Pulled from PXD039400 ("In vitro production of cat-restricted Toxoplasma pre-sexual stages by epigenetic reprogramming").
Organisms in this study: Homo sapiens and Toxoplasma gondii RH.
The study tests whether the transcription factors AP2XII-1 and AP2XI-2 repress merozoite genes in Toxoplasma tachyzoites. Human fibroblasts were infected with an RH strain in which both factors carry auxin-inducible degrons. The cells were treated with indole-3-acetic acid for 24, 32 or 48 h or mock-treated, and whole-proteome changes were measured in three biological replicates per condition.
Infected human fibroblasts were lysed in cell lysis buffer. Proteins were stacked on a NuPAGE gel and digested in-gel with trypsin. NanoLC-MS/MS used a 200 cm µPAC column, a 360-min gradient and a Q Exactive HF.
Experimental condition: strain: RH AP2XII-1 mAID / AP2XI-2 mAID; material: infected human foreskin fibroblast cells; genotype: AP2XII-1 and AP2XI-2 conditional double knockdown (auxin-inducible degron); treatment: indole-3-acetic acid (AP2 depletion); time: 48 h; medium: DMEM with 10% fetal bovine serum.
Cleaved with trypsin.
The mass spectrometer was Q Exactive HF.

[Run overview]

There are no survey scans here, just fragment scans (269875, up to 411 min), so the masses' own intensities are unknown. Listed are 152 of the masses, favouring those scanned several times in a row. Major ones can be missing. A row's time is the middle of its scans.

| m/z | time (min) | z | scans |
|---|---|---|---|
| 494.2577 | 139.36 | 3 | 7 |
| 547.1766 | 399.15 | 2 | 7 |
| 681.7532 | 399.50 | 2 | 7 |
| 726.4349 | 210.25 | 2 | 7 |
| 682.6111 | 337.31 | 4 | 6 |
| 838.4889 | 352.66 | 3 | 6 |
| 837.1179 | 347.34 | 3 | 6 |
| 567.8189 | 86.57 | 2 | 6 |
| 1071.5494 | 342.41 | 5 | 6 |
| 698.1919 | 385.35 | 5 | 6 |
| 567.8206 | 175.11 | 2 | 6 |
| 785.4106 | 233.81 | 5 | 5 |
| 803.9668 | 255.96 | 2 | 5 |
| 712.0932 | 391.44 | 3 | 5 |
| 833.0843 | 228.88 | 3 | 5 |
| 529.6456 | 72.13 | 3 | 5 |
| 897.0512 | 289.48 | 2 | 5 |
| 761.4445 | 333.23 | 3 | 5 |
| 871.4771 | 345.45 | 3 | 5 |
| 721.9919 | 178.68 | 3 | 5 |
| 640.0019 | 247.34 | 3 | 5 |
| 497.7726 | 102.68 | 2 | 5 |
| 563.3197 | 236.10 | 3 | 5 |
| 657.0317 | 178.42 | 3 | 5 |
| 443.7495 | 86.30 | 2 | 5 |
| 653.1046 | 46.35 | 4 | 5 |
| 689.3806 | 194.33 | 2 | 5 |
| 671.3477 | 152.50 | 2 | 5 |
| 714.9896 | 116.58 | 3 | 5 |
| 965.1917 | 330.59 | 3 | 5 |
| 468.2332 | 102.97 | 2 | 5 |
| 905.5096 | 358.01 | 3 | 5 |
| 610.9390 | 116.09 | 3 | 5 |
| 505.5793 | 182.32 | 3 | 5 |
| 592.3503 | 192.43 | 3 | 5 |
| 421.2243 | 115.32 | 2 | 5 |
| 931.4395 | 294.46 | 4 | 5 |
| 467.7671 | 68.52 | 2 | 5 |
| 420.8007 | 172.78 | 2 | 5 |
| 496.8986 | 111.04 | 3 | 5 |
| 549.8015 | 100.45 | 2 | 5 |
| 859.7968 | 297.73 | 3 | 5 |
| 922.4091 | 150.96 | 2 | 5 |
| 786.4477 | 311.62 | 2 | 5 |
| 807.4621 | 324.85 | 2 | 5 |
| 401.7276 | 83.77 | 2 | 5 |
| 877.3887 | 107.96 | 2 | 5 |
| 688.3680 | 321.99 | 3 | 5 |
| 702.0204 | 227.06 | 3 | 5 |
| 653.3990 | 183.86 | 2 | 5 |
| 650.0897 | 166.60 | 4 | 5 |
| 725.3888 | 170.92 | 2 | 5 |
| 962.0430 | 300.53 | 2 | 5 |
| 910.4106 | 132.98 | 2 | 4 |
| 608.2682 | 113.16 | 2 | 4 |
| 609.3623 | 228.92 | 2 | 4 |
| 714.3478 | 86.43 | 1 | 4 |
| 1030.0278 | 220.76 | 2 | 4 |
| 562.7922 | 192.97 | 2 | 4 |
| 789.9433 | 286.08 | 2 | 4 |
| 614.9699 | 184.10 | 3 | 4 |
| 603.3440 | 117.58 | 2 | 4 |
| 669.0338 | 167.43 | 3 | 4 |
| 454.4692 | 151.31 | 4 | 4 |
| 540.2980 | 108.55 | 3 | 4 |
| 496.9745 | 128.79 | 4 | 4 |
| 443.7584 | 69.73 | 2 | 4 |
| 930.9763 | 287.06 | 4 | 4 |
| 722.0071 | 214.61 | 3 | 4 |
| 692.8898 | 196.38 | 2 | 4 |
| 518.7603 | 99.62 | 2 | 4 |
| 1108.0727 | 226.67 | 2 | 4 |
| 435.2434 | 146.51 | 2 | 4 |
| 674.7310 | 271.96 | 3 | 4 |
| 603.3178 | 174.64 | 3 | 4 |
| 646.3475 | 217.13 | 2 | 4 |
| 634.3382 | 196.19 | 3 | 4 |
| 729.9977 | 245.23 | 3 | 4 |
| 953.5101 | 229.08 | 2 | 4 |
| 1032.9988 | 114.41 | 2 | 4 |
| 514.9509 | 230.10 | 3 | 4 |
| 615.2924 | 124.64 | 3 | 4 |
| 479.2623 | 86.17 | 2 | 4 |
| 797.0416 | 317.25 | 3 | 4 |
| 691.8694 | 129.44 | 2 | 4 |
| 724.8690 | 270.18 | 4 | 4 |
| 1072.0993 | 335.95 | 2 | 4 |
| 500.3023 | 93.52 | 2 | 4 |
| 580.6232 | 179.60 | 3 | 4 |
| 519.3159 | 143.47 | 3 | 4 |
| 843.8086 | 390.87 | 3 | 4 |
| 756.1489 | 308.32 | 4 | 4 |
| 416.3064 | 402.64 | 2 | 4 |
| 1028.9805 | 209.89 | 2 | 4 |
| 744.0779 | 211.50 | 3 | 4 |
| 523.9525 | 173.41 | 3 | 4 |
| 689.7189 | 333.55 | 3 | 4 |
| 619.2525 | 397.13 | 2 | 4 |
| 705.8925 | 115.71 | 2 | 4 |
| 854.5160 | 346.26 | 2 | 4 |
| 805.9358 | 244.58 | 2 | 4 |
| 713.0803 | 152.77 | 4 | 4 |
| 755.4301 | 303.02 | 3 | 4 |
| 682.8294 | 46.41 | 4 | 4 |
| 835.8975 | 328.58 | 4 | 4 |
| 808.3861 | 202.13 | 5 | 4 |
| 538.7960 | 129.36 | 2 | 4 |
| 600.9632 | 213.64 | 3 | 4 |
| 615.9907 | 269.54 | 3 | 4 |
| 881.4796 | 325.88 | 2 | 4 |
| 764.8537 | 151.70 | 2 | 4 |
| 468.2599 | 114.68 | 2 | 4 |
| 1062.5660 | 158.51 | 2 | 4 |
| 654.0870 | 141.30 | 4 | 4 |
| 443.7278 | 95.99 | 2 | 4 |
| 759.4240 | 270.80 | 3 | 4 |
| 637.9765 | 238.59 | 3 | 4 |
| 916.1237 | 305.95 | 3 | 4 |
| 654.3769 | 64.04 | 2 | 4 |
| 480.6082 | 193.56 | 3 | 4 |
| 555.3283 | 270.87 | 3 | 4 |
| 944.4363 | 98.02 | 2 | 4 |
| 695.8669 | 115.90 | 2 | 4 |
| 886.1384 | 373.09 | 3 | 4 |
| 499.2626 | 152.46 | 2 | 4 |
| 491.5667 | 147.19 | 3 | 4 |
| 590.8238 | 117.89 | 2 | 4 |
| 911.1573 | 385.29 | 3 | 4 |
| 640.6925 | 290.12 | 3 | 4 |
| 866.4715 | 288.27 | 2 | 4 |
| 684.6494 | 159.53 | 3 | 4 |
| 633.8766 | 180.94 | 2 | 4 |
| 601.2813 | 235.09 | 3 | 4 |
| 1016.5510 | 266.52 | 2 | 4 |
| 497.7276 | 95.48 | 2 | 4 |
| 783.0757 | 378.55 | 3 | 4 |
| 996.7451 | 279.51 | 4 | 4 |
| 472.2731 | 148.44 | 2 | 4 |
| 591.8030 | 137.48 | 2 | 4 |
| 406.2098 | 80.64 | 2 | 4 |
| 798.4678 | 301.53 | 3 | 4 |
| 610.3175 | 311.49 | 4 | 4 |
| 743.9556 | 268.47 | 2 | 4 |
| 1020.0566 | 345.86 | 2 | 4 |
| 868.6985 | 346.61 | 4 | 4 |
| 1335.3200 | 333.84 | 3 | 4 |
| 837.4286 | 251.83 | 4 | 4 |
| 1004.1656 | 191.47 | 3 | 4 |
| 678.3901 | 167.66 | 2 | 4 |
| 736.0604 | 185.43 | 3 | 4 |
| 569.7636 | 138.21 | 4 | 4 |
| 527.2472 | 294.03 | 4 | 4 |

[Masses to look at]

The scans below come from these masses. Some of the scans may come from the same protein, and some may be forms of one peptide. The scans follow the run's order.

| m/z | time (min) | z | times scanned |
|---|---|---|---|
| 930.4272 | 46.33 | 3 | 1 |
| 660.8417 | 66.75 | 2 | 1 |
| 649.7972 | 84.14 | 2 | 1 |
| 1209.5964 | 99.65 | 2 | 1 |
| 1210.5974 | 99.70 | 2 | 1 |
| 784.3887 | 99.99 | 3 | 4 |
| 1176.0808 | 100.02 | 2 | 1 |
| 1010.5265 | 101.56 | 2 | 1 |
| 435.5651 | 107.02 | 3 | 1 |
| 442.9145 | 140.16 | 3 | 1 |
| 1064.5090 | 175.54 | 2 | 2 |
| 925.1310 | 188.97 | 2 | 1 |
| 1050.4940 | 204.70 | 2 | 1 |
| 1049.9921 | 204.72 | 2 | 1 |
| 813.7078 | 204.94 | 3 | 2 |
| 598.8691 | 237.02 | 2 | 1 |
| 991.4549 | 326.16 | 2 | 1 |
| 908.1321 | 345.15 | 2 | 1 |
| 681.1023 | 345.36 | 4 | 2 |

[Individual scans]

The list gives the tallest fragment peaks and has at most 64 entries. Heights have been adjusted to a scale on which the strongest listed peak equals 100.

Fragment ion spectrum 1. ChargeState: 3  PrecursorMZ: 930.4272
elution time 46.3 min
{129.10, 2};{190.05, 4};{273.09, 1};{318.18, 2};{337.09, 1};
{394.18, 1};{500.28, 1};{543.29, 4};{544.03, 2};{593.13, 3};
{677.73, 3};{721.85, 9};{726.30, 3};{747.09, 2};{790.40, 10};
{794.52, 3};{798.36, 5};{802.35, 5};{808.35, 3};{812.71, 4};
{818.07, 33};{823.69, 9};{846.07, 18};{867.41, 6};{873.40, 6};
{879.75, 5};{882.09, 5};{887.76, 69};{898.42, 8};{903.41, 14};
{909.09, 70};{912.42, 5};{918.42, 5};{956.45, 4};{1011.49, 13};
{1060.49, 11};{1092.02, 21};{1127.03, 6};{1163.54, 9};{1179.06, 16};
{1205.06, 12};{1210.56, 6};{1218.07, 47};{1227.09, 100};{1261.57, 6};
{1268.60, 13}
Suggested sequence: (ac)-M(ox)M(ox)PSSGSGIGRPDSTSRPQENPGANGK, 60%
Source protein: SNARE protein (TGRH88_039200, A0A7J6JXS4, Toxoplasma gondii), if the peptide is right
Ions assigned:
1227.09 y25++
909.09 precursor-CH4SO+++
1011.49 y10
721.85 y14++
867.41 y26+++
543.29 y6
190.05 b1
318.18 y3
129.10 y1-H2O
273.09 b2-CH4SO
337.09 b2

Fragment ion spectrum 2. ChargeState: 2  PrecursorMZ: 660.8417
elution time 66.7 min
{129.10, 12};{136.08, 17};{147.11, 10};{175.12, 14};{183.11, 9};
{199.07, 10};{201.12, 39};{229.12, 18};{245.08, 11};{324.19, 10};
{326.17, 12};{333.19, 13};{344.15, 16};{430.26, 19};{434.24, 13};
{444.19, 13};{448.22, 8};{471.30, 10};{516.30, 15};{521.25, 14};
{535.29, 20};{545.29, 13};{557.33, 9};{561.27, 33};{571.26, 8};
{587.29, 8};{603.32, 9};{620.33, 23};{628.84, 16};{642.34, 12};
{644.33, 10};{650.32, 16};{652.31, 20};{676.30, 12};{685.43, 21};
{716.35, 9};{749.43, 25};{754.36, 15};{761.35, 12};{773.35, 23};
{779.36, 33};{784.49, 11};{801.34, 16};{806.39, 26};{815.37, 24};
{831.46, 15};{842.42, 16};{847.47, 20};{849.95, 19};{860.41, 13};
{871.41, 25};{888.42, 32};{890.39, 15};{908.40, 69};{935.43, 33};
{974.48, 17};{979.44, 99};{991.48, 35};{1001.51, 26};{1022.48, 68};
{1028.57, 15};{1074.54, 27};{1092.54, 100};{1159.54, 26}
Suggested sequence: DLDEVKDVM(ox)LK, 90%
Source protein: SNARE protein (TGRH88_039200, A0A7J6JXS4, Toxoplasma gondii)
Ions assigned:
201.12 a2
1074.54 y9-H2O
749.43 y6
815.37 b7
685.43 y6-CH4SO
652.31 precursor-NH3++
229.12 b2
628.84 precursor-CH4SO++
344.15 b3
831.46 y7-NH3
1028.57 y9-CH4SO
129.10 y1-H2O
784.49 y7-CH4SO
147.11 y1
603.32 y10++
557.33 y5-CH4SO

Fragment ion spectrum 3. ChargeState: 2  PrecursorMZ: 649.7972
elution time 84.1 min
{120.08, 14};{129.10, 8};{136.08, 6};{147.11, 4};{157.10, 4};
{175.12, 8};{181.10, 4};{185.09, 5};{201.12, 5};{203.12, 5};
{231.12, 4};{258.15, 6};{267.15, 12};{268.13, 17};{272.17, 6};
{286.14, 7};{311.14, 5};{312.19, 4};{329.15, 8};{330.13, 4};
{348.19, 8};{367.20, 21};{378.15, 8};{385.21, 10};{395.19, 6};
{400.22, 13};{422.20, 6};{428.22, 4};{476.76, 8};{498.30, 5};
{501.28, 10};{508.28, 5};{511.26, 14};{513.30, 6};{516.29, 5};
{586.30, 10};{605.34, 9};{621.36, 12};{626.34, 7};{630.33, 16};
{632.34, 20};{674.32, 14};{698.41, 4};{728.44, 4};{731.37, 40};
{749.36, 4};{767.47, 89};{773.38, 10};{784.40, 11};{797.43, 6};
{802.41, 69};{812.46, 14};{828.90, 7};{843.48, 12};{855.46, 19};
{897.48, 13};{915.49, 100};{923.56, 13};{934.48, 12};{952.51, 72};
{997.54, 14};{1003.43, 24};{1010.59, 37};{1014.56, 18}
Suggested sequence: FFDDVYYSNK at M+1, 90%
Source protein: Cyclin, N-terminal domain-containing protein (BN1205_109100, B9QP35, Toxoplasma gondii)
Ions assigned:
1003.43 y8
674.32 y5
511.26 y4
120.08 immonium F
267.15 a2
773.38 y6
348.19 y3
329.15 y5-NH3++
129.10 y1-H2O
136.08 immonium Y
147.11 y1

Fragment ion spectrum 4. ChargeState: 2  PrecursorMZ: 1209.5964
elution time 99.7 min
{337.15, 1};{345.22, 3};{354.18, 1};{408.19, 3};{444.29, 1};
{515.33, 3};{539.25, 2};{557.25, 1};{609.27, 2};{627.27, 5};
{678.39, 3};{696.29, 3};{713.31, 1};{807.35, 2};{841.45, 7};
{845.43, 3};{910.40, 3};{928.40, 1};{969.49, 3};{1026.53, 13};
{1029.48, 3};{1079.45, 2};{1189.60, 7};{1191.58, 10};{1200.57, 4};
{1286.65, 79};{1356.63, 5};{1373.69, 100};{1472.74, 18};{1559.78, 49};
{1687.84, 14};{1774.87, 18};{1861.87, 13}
Suggested sequence: QAATANSSQSVSPYGQYYAVAVR, 99%
Source protein: Zinc finger (CCCH type) motif-containing protein (BN1205_015560, A0A0F7V437, Toxoplasma gondii)
Ions assigned:
1373.69 y12
1286.65 y11
1559.78 y14
1774.87 y16
1472.74 y13
1687.84 y15
1026.53 y9
1189.60 y10
841.45 y7
627.27 b7-NH3
1200.57 precursor-H2O++
515.33 y5
345.22 y3
678.39 y6
539.25 b6-H2O
609.27 int. PYGQY
928.40 b10-H2O
354.18 b4-H2O
444.29 y4
713.31 b8-H2O

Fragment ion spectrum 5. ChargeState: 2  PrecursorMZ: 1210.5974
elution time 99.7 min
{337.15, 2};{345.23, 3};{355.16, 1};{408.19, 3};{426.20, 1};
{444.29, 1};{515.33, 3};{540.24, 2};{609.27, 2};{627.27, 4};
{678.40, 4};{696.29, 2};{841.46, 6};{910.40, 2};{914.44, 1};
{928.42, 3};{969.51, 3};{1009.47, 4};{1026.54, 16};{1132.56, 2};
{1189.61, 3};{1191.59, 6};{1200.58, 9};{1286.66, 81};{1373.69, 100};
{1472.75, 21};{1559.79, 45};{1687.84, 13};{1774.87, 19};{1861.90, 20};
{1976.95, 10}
Suggested sequence: QAATANSSQSVSPYGQYYAVAVR at M+2, 98%
Source protein: Zinc finger (CCCH type) motif-containing protein (BN1205_015560, A0A0F7V437, Toxoplasma gondii)
Ions assigned:
1373.69 y12
1286.66 y11
1559.79 y14
1472.75 y13
1861.90 y17
1774.87 y16
1026.54 y9
1687.84 y15
1200.58 precursor-H2O++
841.46 y7
627.27 b7-NH3
678.40 y6
928.42 b10-H2O
1189.61 y10
515.33 y5
345.23 y3
969.51 y8
609.27 int. PYGQY
540.24 b6-NH3
355.16 b4-NH3
444.29 y4
426.20 b5-NH3

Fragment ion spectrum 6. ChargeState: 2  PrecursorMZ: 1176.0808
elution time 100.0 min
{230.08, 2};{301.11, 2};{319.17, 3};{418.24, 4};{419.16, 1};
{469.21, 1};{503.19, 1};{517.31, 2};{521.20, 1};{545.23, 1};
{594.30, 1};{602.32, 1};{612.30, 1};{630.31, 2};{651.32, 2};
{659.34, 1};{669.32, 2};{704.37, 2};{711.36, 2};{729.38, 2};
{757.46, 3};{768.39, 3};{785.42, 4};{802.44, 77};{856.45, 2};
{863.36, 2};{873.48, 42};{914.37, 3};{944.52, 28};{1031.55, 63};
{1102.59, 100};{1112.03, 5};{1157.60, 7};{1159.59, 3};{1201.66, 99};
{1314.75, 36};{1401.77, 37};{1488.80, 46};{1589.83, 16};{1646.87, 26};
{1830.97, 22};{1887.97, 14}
Suggested sequence: DGGAYGPSGTSSIVASAAPSTVVSGR, 99%
Source protein: Zinc finger (CCCH type) motif-containing protein (BN1205_015560, A0A0F7V437, Toxoplasma gondii)
Ions assigned:
1102.59 y12
1201.66 y13
802.44 y8
1031.55 y11
1488.80 y16
873.48 y9
1401.77 y15
1314.75 y14
944.52 y10
1646.87 y18
1830.97 y20
1887.97 y21
418.24 y4
785.42 y8-NH3
319.17 y3
301.11 b4
856.45 y9-NH3
863.36 b10
517.31 y5
230.08 b3
521.20 b6
503.19 b6-H2O

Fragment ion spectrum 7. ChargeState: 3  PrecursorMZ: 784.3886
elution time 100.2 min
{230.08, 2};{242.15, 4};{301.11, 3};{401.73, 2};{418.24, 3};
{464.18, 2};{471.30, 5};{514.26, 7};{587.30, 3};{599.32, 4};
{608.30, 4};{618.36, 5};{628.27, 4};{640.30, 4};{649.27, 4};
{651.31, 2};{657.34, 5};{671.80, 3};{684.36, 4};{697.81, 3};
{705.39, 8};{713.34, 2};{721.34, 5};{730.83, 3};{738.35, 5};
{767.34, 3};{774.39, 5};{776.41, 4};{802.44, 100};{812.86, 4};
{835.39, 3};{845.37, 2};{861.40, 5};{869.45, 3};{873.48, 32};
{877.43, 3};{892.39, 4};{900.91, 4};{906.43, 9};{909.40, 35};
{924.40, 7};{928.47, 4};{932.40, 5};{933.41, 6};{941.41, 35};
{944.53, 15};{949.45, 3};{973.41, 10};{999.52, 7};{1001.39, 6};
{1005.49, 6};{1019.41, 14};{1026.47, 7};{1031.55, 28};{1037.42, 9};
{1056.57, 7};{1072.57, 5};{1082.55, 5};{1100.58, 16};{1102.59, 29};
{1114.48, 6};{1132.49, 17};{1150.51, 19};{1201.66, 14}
Same neutral mass as scan 6, at another charge and at about the same time. The peaks in common include that scan's b4, y4, y8, y9, y10, y11, y12 and y13.
Suggested sequence: DGGAYGPSGTSSIVASAAPSTVVSGR, 99%
Source protein: Zinc finger (CCCH type) motif-containing protein (BN1205_015560, A0A0F7V437, Toxoplasma gondii)
Ions assigned:
802.44 y8
873.48 y9
1102.59 y12
1031.55 y11
1150.51 b13
1132.49 b13-H2O
944.53 y10
1019.41 b12-H2O
1201.66 y13
1037.42 b12
705.39 y7
618.36 y6
301.11 b4
418.24 y4
401.73 y8++
230.08 b3
464.18 b5

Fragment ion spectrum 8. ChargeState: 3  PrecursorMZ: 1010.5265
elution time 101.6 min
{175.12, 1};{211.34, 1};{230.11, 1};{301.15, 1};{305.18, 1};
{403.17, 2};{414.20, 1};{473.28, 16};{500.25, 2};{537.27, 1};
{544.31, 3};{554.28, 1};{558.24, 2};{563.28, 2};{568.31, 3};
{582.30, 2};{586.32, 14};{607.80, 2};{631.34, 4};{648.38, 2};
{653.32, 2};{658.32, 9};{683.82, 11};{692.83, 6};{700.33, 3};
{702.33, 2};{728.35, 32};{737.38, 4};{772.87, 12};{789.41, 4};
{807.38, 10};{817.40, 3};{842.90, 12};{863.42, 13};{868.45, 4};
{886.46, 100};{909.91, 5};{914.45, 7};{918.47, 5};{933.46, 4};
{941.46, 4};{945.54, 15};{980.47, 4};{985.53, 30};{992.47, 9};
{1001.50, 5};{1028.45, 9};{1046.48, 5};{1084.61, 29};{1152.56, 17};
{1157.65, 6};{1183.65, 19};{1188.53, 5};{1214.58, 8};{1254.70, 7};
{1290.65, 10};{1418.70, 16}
Suggested sequence: LVGSTQPAC(cam)TQATSAASAAAVVVPGTSAPAASK at M+2, 90%
Source protein: Cyclin, N-terminal domain-containing protein (BN1205_109100, B9QP35, Toxoplasma gondii)
Ions assigned:
886.46 y10
985.53 y11
1084.61 y12
1183.65 y13
473.28 y5
586.32 b6
1214.58 b12
914.45 b9
1254.70 y14
868.45 y10-H2O
737.38 b8-NH3
631.34 y7
789.41 y9
568.31 b6-H2O
544.31 y6
558.24 int. PAC(cam)TQ
230.11 int. TQ
305.18 y3

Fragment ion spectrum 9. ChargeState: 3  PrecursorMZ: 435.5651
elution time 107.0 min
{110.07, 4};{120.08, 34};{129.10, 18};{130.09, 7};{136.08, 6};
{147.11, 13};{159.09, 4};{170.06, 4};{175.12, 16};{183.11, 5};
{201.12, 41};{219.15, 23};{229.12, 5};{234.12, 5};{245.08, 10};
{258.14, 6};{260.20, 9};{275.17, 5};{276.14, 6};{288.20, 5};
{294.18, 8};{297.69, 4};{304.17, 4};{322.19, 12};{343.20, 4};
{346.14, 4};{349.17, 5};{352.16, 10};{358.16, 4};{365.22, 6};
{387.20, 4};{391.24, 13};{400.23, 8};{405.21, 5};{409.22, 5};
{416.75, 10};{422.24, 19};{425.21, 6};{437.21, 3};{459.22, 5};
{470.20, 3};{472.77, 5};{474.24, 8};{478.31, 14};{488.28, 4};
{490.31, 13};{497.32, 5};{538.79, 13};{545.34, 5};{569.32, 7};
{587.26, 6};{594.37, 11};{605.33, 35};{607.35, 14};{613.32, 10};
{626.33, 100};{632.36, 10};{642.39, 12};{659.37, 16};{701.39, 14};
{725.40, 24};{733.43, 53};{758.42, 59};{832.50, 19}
Relative to scan 2, this peptide measures about 16.00 Da lighter. The peaks in common include scan 2's b2 and y1. Moved by the same mass: that scan's y6 to 733.43.
Suggested sequence: DLDEVKDVMLK, 99%
Source protein: SNARE protein (TGRH88_039200, A0A7J6JXS4, Toxoplasma gondii)
Ions assigned:
733.43 y6
201.12 a2
605.33 y5
832.50 y7
129.10 y1-H2O
147.11 y1
490.31 y4
391.24 y3
538.79 y9++
416.75 y7++
260.20 y2
474.24 int. KDVM
130.09 y1-NH3
229.12 b2
472.77 y8-NH3++
346.14 int. DVM
343.20 int. VKD
358.16 int. LDE

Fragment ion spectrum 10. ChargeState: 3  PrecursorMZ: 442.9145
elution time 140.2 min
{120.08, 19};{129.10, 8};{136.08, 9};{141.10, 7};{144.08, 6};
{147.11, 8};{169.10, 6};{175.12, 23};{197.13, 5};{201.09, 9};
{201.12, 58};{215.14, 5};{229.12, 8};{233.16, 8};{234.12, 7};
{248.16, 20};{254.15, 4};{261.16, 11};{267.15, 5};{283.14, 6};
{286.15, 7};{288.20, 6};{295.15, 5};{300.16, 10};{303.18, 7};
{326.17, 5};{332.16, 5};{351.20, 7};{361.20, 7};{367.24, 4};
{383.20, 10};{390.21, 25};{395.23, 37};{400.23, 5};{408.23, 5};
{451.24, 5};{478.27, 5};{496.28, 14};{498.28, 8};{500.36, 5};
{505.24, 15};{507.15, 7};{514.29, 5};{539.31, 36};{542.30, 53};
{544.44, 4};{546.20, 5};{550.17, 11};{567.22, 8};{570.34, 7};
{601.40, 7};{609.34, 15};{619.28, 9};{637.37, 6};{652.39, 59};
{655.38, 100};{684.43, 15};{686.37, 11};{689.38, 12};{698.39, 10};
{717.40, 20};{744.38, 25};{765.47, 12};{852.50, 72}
Suggested sequence: NFNVSILNIHR, 99%
Source protein: Cyclin, N-terminal domain-containing protein (BN1205_109100, B9QP35, Toxoplasma gondii)
Ions assigned:
852.50 y7
652.39 y5
539.31 y4
175.12 y1
120.08 immonium F
765.47 y6
234.12 a2
295.15 y2-NH3
408.23 y3-NH3

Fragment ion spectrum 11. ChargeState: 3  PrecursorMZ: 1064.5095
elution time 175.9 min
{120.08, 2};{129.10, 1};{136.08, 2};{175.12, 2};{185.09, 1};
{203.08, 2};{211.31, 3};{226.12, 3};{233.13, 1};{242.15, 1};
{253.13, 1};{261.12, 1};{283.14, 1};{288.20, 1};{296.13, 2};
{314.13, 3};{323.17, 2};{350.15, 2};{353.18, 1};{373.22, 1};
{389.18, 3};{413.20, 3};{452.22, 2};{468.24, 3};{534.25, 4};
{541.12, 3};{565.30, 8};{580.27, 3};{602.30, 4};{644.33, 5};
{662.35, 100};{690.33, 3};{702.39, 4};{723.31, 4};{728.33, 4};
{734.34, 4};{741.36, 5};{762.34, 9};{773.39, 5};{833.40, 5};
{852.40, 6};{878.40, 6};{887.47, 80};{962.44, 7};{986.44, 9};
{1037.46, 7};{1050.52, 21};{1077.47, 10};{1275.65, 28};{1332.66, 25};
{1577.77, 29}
Suggested sequence: MAFPSEVGPSPYYSVTGSGPQYPQPPTGYK at M+2, 90%
Source protein: Zinc finger (CCCH type) motif-containing protein (BN1205_015560, A0A0F7V437, Toxoplasma gondii)
Ions assigned:
662.35 y6
887.47 y8
1577.77 y15
1275.65 y11
1332.66 y12
1050.52 y9
762.34 b7
565.30 y5
773.39 y7-NH3
644.33 y6-H2O
413.20 int. PSEV
468.24 y4
226.12 int. PQ
389.18 int. PQY
314.13 int. PSE
350.15 b3
296.13 int. PSE-H2O
120.08 immonium F
203.08 b2
136.08 immonium Y
323.17 y6-NH3++
129.10 y1-H2O
261.12 int. PY
283.14 int. GPQ
353.18 int. PPTG
185.09 int. PS
233.13 int. PY-CO

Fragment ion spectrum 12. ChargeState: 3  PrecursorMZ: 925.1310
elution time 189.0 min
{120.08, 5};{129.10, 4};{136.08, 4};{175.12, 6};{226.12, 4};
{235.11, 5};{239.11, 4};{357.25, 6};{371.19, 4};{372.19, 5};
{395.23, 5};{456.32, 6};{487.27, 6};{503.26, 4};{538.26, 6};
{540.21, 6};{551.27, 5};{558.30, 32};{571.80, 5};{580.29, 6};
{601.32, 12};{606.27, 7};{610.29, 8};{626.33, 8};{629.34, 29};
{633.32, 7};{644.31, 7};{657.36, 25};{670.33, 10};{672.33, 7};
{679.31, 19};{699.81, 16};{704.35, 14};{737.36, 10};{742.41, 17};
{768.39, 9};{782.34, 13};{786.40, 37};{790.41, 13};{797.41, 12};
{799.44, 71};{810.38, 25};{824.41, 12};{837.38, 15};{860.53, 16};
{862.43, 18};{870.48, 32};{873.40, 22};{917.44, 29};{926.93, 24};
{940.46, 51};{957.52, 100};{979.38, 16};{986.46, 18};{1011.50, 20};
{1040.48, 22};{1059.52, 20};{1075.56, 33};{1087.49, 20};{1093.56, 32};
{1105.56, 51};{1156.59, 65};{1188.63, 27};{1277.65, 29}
Suggested sequence: GSEHEAPTTSFNVGLSSLSAGLAPAGASR at M+2, 90%
Source protein: Cyclin, N-terminal domain-containing protein (BN1205_109100, B9QP35, Toxoplasma gondii)
Ions assigned:
957.52 y11
799.44 y9
870.48 y10
558.30 y6
629.34 y7
679.31 b13++
742.41 y8
175.12 y1
540.21 b5
120.08 immonium F
372.19 y4-H2O
226.12 int. PAG

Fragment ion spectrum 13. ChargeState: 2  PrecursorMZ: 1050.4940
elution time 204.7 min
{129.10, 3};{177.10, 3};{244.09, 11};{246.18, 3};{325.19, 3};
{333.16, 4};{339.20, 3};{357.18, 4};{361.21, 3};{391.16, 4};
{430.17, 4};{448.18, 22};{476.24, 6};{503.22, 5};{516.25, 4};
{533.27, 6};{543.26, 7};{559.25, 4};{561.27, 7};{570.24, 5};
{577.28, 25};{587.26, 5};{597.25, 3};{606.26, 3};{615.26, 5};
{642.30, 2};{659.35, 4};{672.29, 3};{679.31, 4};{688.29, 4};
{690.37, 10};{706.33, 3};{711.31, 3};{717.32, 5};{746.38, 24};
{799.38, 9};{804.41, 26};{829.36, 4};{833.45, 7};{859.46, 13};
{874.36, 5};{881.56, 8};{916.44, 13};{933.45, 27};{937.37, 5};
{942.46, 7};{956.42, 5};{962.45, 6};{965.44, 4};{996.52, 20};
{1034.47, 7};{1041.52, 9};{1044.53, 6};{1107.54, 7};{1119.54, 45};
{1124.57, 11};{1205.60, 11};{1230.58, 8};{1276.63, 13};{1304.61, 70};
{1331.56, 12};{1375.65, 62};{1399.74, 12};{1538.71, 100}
Suggested sequence: GFQDIYAGQWENITDDVK at M+1, 99%
Source protein: SNARE protein (TGRH88_039200, A0A7J6JXS4, Toxoplasma gondii)
Ions assigned:
1538.71 y13
1304.61 y11
1375.65 y12
1119.54 y9
933.45 y8
804.41 y7
577.28 y5
448.18 b4
244.09 int. QD
690.37 y6
543.26 b5-H2O
561.27 b5
533.27 a5
476.24 y4
430.17 b4-H2O
391.16 int. FQD
357.18 int. QDI
333.16 b3
361.21 y3
706.33 b6-H2O
177.10 a2
246.18 y2
129.10 y1-H2O

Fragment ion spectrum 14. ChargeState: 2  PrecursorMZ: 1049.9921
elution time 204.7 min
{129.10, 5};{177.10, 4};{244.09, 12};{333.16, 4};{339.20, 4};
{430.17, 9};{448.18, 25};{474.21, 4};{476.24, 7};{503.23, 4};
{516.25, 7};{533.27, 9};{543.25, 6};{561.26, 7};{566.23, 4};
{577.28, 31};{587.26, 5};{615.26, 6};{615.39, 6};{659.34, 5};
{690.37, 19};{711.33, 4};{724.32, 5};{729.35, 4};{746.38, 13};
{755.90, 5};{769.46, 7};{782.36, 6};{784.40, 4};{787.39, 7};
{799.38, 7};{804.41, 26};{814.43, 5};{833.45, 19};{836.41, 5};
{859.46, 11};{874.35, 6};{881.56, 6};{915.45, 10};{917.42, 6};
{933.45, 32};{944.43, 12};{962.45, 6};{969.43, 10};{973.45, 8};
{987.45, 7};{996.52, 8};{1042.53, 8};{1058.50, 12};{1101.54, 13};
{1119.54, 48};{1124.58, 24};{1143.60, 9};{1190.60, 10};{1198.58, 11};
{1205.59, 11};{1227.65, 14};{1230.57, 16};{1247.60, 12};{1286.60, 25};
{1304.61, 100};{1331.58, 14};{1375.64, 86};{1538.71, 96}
Suggested sequence: GFQDIYAGQWENITDDVK, 99%
Source protein: SNARE protein (TGRH88_039200, A0A7J6JXS4, Toxoplasma gondii)
Ions assigned:
1304.61 y11
1538.71 y13
1375.64 y12
1119.54 y9
933.45 y8
577.28 y5
804.41 y7
1286.60 y11-H2O
448.18 b4
690.37 y6
1230.57 y10-NH3
1101.54 y9-H2O
1247.60 y10
244.09 int. QD
915.45 y8-H2O
533.27 a5
430.17 b4-H2O
787.39 y7-NH3
561.26 b5
476.24 y4
543.25 b5-H2O
962.45 b9-H2O
724.32 b6
129.10 y1-H2O
333.16 b3
177.10 a2

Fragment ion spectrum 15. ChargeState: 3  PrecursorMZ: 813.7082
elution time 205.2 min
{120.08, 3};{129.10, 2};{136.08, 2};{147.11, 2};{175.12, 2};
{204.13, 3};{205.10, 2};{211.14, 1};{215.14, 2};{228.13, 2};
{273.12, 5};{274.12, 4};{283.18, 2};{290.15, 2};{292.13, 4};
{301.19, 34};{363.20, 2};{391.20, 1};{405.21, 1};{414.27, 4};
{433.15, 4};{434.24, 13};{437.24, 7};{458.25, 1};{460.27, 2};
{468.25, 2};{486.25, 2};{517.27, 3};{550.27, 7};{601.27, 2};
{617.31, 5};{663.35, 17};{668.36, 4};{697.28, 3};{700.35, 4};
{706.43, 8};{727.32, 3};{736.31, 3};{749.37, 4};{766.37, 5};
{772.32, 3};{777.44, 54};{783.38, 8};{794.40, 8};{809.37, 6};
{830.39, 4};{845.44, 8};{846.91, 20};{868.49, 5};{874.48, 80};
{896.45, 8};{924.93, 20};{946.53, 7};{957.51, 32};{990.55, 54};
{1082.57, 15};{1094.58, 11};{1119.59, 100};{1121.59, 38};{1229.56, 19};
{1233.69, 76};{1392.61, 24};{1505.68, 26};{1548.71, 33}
Suggested sequence: SGQC(cam)SAGVYC(cam)GFAHSVDELLPGK, 99%
Source protein: Zinc finger (CCCH type) motif-containing protein (BN1205_015560, A0A0F7V437, Toxoplasma gondii)
Ions assigned:
301.19 y3
846.91 y15++
1094.58 y10
273.12 b3
414.27 y4
433.15 b4
120.08 immonium F
204.13 y2
136.08 immonium Y
283.18 y3-H2O
147.11 y1
129.10 y1-H2O

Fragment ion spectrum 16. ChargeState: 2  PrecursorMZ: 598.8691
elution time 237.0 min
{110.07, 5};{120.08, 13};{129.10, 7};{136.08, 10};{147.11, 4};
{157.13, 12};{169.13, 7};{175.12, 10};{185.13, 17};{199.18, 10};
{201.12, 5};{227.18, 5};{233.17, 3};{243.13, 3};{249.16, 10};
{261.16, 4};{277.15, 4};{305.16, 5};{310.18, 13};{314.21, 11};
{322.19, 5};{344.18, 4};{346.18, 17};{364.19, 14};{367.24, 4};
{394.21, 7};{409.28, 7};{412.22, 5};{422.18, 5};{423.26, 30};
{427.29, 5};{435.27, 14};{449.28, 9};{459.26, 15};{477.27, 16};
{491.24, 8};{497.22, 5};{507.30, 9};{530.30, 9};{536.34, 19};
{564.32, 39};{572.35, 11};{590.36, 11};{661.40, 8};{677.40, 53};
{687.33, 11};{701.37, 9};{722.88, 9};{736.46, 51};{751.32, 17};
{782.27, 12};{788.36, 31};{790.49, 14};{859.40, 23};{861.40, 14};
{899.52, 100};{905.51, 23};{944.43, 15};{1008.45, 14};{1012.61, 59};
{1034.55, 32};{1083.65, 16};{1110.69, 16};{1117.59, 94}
Suggested sequence: IALYSLILYK, 99%
Source protein: SNARE protein (TGRH88_039200, A0A7J6JXS4, Toxoplasma gondii)
Ions assigned:
899.52 y7
1012.61 y8
736.46 y6
423.26 y3
536.34 y4
346.18 int. LYS-H2O
185.13 b2
477.27 int. LYSL
1083.65 y9
364.19 int. LYS
310.18 y2
157.13 a2
590.36 precursor-NH3++
314.21 int. SLI
136.08 immonium Y
530.30 b5-H2O
661.40 b6
129.10 y1-H2O
427.29 int. SLIL
147.11 y1

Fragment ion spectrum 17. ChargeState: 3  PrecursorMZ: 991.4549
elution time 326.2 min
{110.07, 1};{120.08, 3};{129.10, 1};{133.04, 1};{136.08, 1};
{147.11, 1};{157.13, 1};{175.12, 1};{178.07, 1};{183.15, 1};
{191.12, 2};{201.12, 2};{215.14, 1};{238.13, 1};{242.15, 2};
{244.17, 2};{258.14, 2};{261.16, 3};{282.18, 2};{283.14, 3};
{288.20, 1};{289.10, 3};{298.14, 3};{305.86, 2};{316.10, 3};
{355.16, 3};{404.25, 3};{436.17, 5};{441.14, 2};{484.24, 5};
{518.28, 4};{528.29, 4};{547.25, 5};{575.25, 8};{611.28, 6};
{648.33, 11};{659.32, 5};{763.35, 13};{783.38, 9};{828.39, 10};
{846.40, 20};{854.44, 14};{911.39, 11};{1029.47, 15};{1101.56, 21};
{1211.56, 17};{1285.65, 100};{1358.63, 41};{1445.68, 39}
Suggested sequence: unknown

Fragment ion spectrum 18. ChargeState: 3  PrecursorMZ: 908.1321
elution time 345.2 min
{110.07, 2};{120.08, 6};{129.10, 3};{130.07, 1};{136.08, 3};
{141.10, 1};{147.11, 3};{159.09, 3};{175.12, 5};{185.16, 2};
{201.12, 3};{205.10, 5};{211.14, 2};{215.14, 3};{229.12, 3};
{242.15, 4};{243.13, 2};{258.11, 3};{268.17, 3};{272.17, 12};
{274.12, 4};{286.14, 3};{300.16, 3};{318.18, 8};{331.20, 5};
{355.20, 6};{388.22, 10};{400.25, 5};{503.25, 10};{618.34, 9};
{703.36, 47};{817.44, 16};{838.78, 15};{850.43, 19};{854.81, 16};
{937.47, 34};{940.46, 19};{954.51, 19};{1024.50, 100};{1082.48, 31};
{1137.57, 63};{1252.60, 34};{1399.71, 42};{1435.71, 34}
Suggested sequence: WSPEKPIQLATAFDLSSFPFFHR at M+1, 75% or WSPEKPIQ(deam)LATAFDLSSFPFFHR, 15%
Deamidation and a 13C precursor both add about 1 Da.
Source protein: SNARE protein (TGRH88_039200, A0A7J6JXS4, Toxoplasma gondii)
Ions assigned for the leading candidate:
1024.50 y8
1137.57 y9
703.36 y5
1399.71 y11
1252.60 y10
937.47 y7
850.43 y6
355.20 int. PEK
120.08 immonium F
175.12 y1
242.15 int. IQ
274.12 b2
229.12 int. DL
201.12 int. LS
159.09 immonium W
110.07 immonium H
211.14 int. PI

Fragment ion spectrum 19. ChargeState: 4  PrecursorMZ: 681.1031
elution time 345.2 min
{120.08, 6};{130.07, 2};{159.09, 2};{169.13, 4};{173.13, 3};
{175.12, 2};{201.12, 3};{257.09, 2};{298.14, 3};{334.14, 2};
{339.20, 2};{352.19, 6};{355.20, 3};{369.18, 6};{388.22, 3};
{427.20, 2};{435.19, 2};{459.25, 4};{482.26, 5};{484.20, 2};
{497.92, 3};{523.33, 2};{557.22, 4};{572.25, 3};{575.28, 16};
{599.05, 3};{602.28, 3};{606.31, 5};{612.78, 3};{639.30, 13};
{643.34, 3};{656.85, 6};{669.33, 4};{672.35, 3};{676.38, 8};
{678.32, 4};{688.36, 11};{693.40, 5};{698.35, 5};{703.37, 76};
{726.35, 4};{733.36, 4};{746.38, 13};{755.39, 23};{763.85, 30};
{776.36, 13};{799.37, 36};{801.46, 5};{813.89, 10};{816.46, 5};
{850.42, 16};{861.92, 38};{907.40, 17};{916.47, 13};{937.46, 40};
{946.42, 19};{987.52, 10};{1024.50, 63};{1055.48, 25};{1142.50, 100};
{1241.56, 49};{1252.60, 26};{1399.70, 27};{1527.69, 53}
Suggested sequence: WSPEKPIQLATAFDLSSFPFFHR, 90%
Source protein: SNARE protein (TGRH88_039200, A0A7J6JXS4, Toxoplasma gondii)
Ions assigned:
703.37 y5
1024.50 y8
937.46 y7
1399.70 y11
1252.60 y10
850.42 y6
120.08 immonium F
352.19 y5++
606.31 y4
459.25 y3
355.20 int. PEK
435.19 int. TAFD
159.09 immonium W
175.12 y1
339.20 int. PIQ
334.14 int. AFD

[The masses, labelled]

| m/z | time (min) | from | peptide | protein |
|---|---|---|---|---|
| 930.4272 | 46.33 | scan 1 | (ac)-M(ox)M(ox)PSSGSGIGRPDSTSRPQENPGANGK (uncertain) | SNARE protein (A0A7J6JXS4), if the peptide is right |
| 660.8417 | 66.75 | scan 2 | DLDEVKDVM(ox)LK | SNARE protein (A0A7J6JXS4) |
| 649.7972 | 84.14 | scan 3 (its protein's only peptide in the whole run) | FFDDVYYSNK at M+1 | Cyclin, N-terminal domain-containing protein (B9QP35) (rests on one peptide) |
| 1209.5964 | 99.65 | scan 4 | QAATANSSQSVSPYGQYYAVAVR | Zinc finger (CCCH type) motif-containing protein (A0A0F7V437) |
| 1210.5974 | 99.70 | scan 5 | QAATANSSQSVSPYGQYYAVAVR at M+2 | Zinc finger (CCCH type) motif-containing protein (A0A0F7V437) |
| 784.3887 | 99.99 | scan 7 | DGGAYGPSGTSSIVASAAPSTVVSGR | Zinc finger (CCCH type) motif-containing protein (A0A0F7V437) |
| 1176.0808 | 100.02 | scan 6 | DGGAYGPSGTSSIVASAAPSTVVSGR | Zinc finger (CCCH type) motif-containing protein (A0A0F7V437) |
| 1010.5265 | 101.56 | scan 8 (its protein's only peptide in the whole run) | LVGSTQPAC(cam)TQATSAASAAAVVVPGTSAPAASK at M+2 | Cyclin, N-terminal domain-containing protein (B9QP35) (rests on one peptide) |
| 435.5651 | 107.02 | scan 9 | DLDEVKDVMLK | SNARE protein (A0A7J6JXS4) |
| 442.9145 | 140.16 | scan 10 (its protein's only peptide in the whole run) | NFNVSILNIHR | Cyclin, N-terminal domain-containing protein (B9QP35) (rests on one peptide) |
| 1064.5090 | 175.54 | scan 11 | MAFPSEVGPSPYYSVTGSGPQYPQPPTGYK at M+2 | Zinc finger (CCCH type) motif-containing protein (A0A0F7V437) |
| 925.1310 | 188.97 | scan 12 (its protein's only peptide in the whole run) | GSEHEAPTTSFNVGLSSLSAGLAPAGASR at M+2 | Cyclin, N-terminal domain-containing protein (B9QP35) (rests on one peptide) |
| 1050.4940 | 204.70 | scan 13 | GFQDIYAGQWENITDDVK at M+1 | SNARE protein (A0A7J6JXS4) |
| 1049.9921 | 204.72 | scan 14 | GFQDIYAGQWENITDDVK | SNARE protein (A0A7J6JXS4) |
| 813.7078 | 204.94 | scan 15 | SGQC(cam)SAGVYC(cam)GFAHSVDELLPGK | Zinc finger (CCCH type) motif-containing protein (A0A0F7V437) |
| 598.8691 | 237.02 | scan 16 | IALYSLILYK | SNARE protein (A0A7J6JXS4) |
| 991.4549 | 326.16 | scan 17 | unlabelled | - |
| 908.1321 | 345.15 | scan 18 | WSPEKPIQLATAFDLSSFPFFHR at M+1 (uncertain) | SNARE protein (A0A7J6JXS4) |
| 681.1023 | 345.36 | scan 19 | WSPEKPIQLATAFDLSSFPFFHR | SNARE protein (A0A7J6JXS4) |

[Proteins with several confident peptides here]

- Scans 2, 9, 13, 14, 16, 18 and 19: 4 peptides of SNARE protein (TGRH88_039200, A0A7J6JXS4, Toxoplasma gondii). These scans cover residues 28-60, 129-146 and 177-187 of its 230 residues. Scan 1 may belong here too.
- Scans 3, 8, 10 and 12: 4 peptides of Cyclin, N-terminal domain-containing protein (BN1205_109100, B9QP35, Toxoplasma gondii). These scans cover residues 118-128, 140-149, 642-674 and 874-902 of its 912 residues.
- Scans 4, 5, 6, 7, 11 and 15: 4 peptides of Zinc finger (CCCH type) motif-containing protein (BN1205_015560, A0A0F7V437, Toxoplasma gondii). These scans cover residues 106-135, 143-165 and 176-224 of its 449 residues.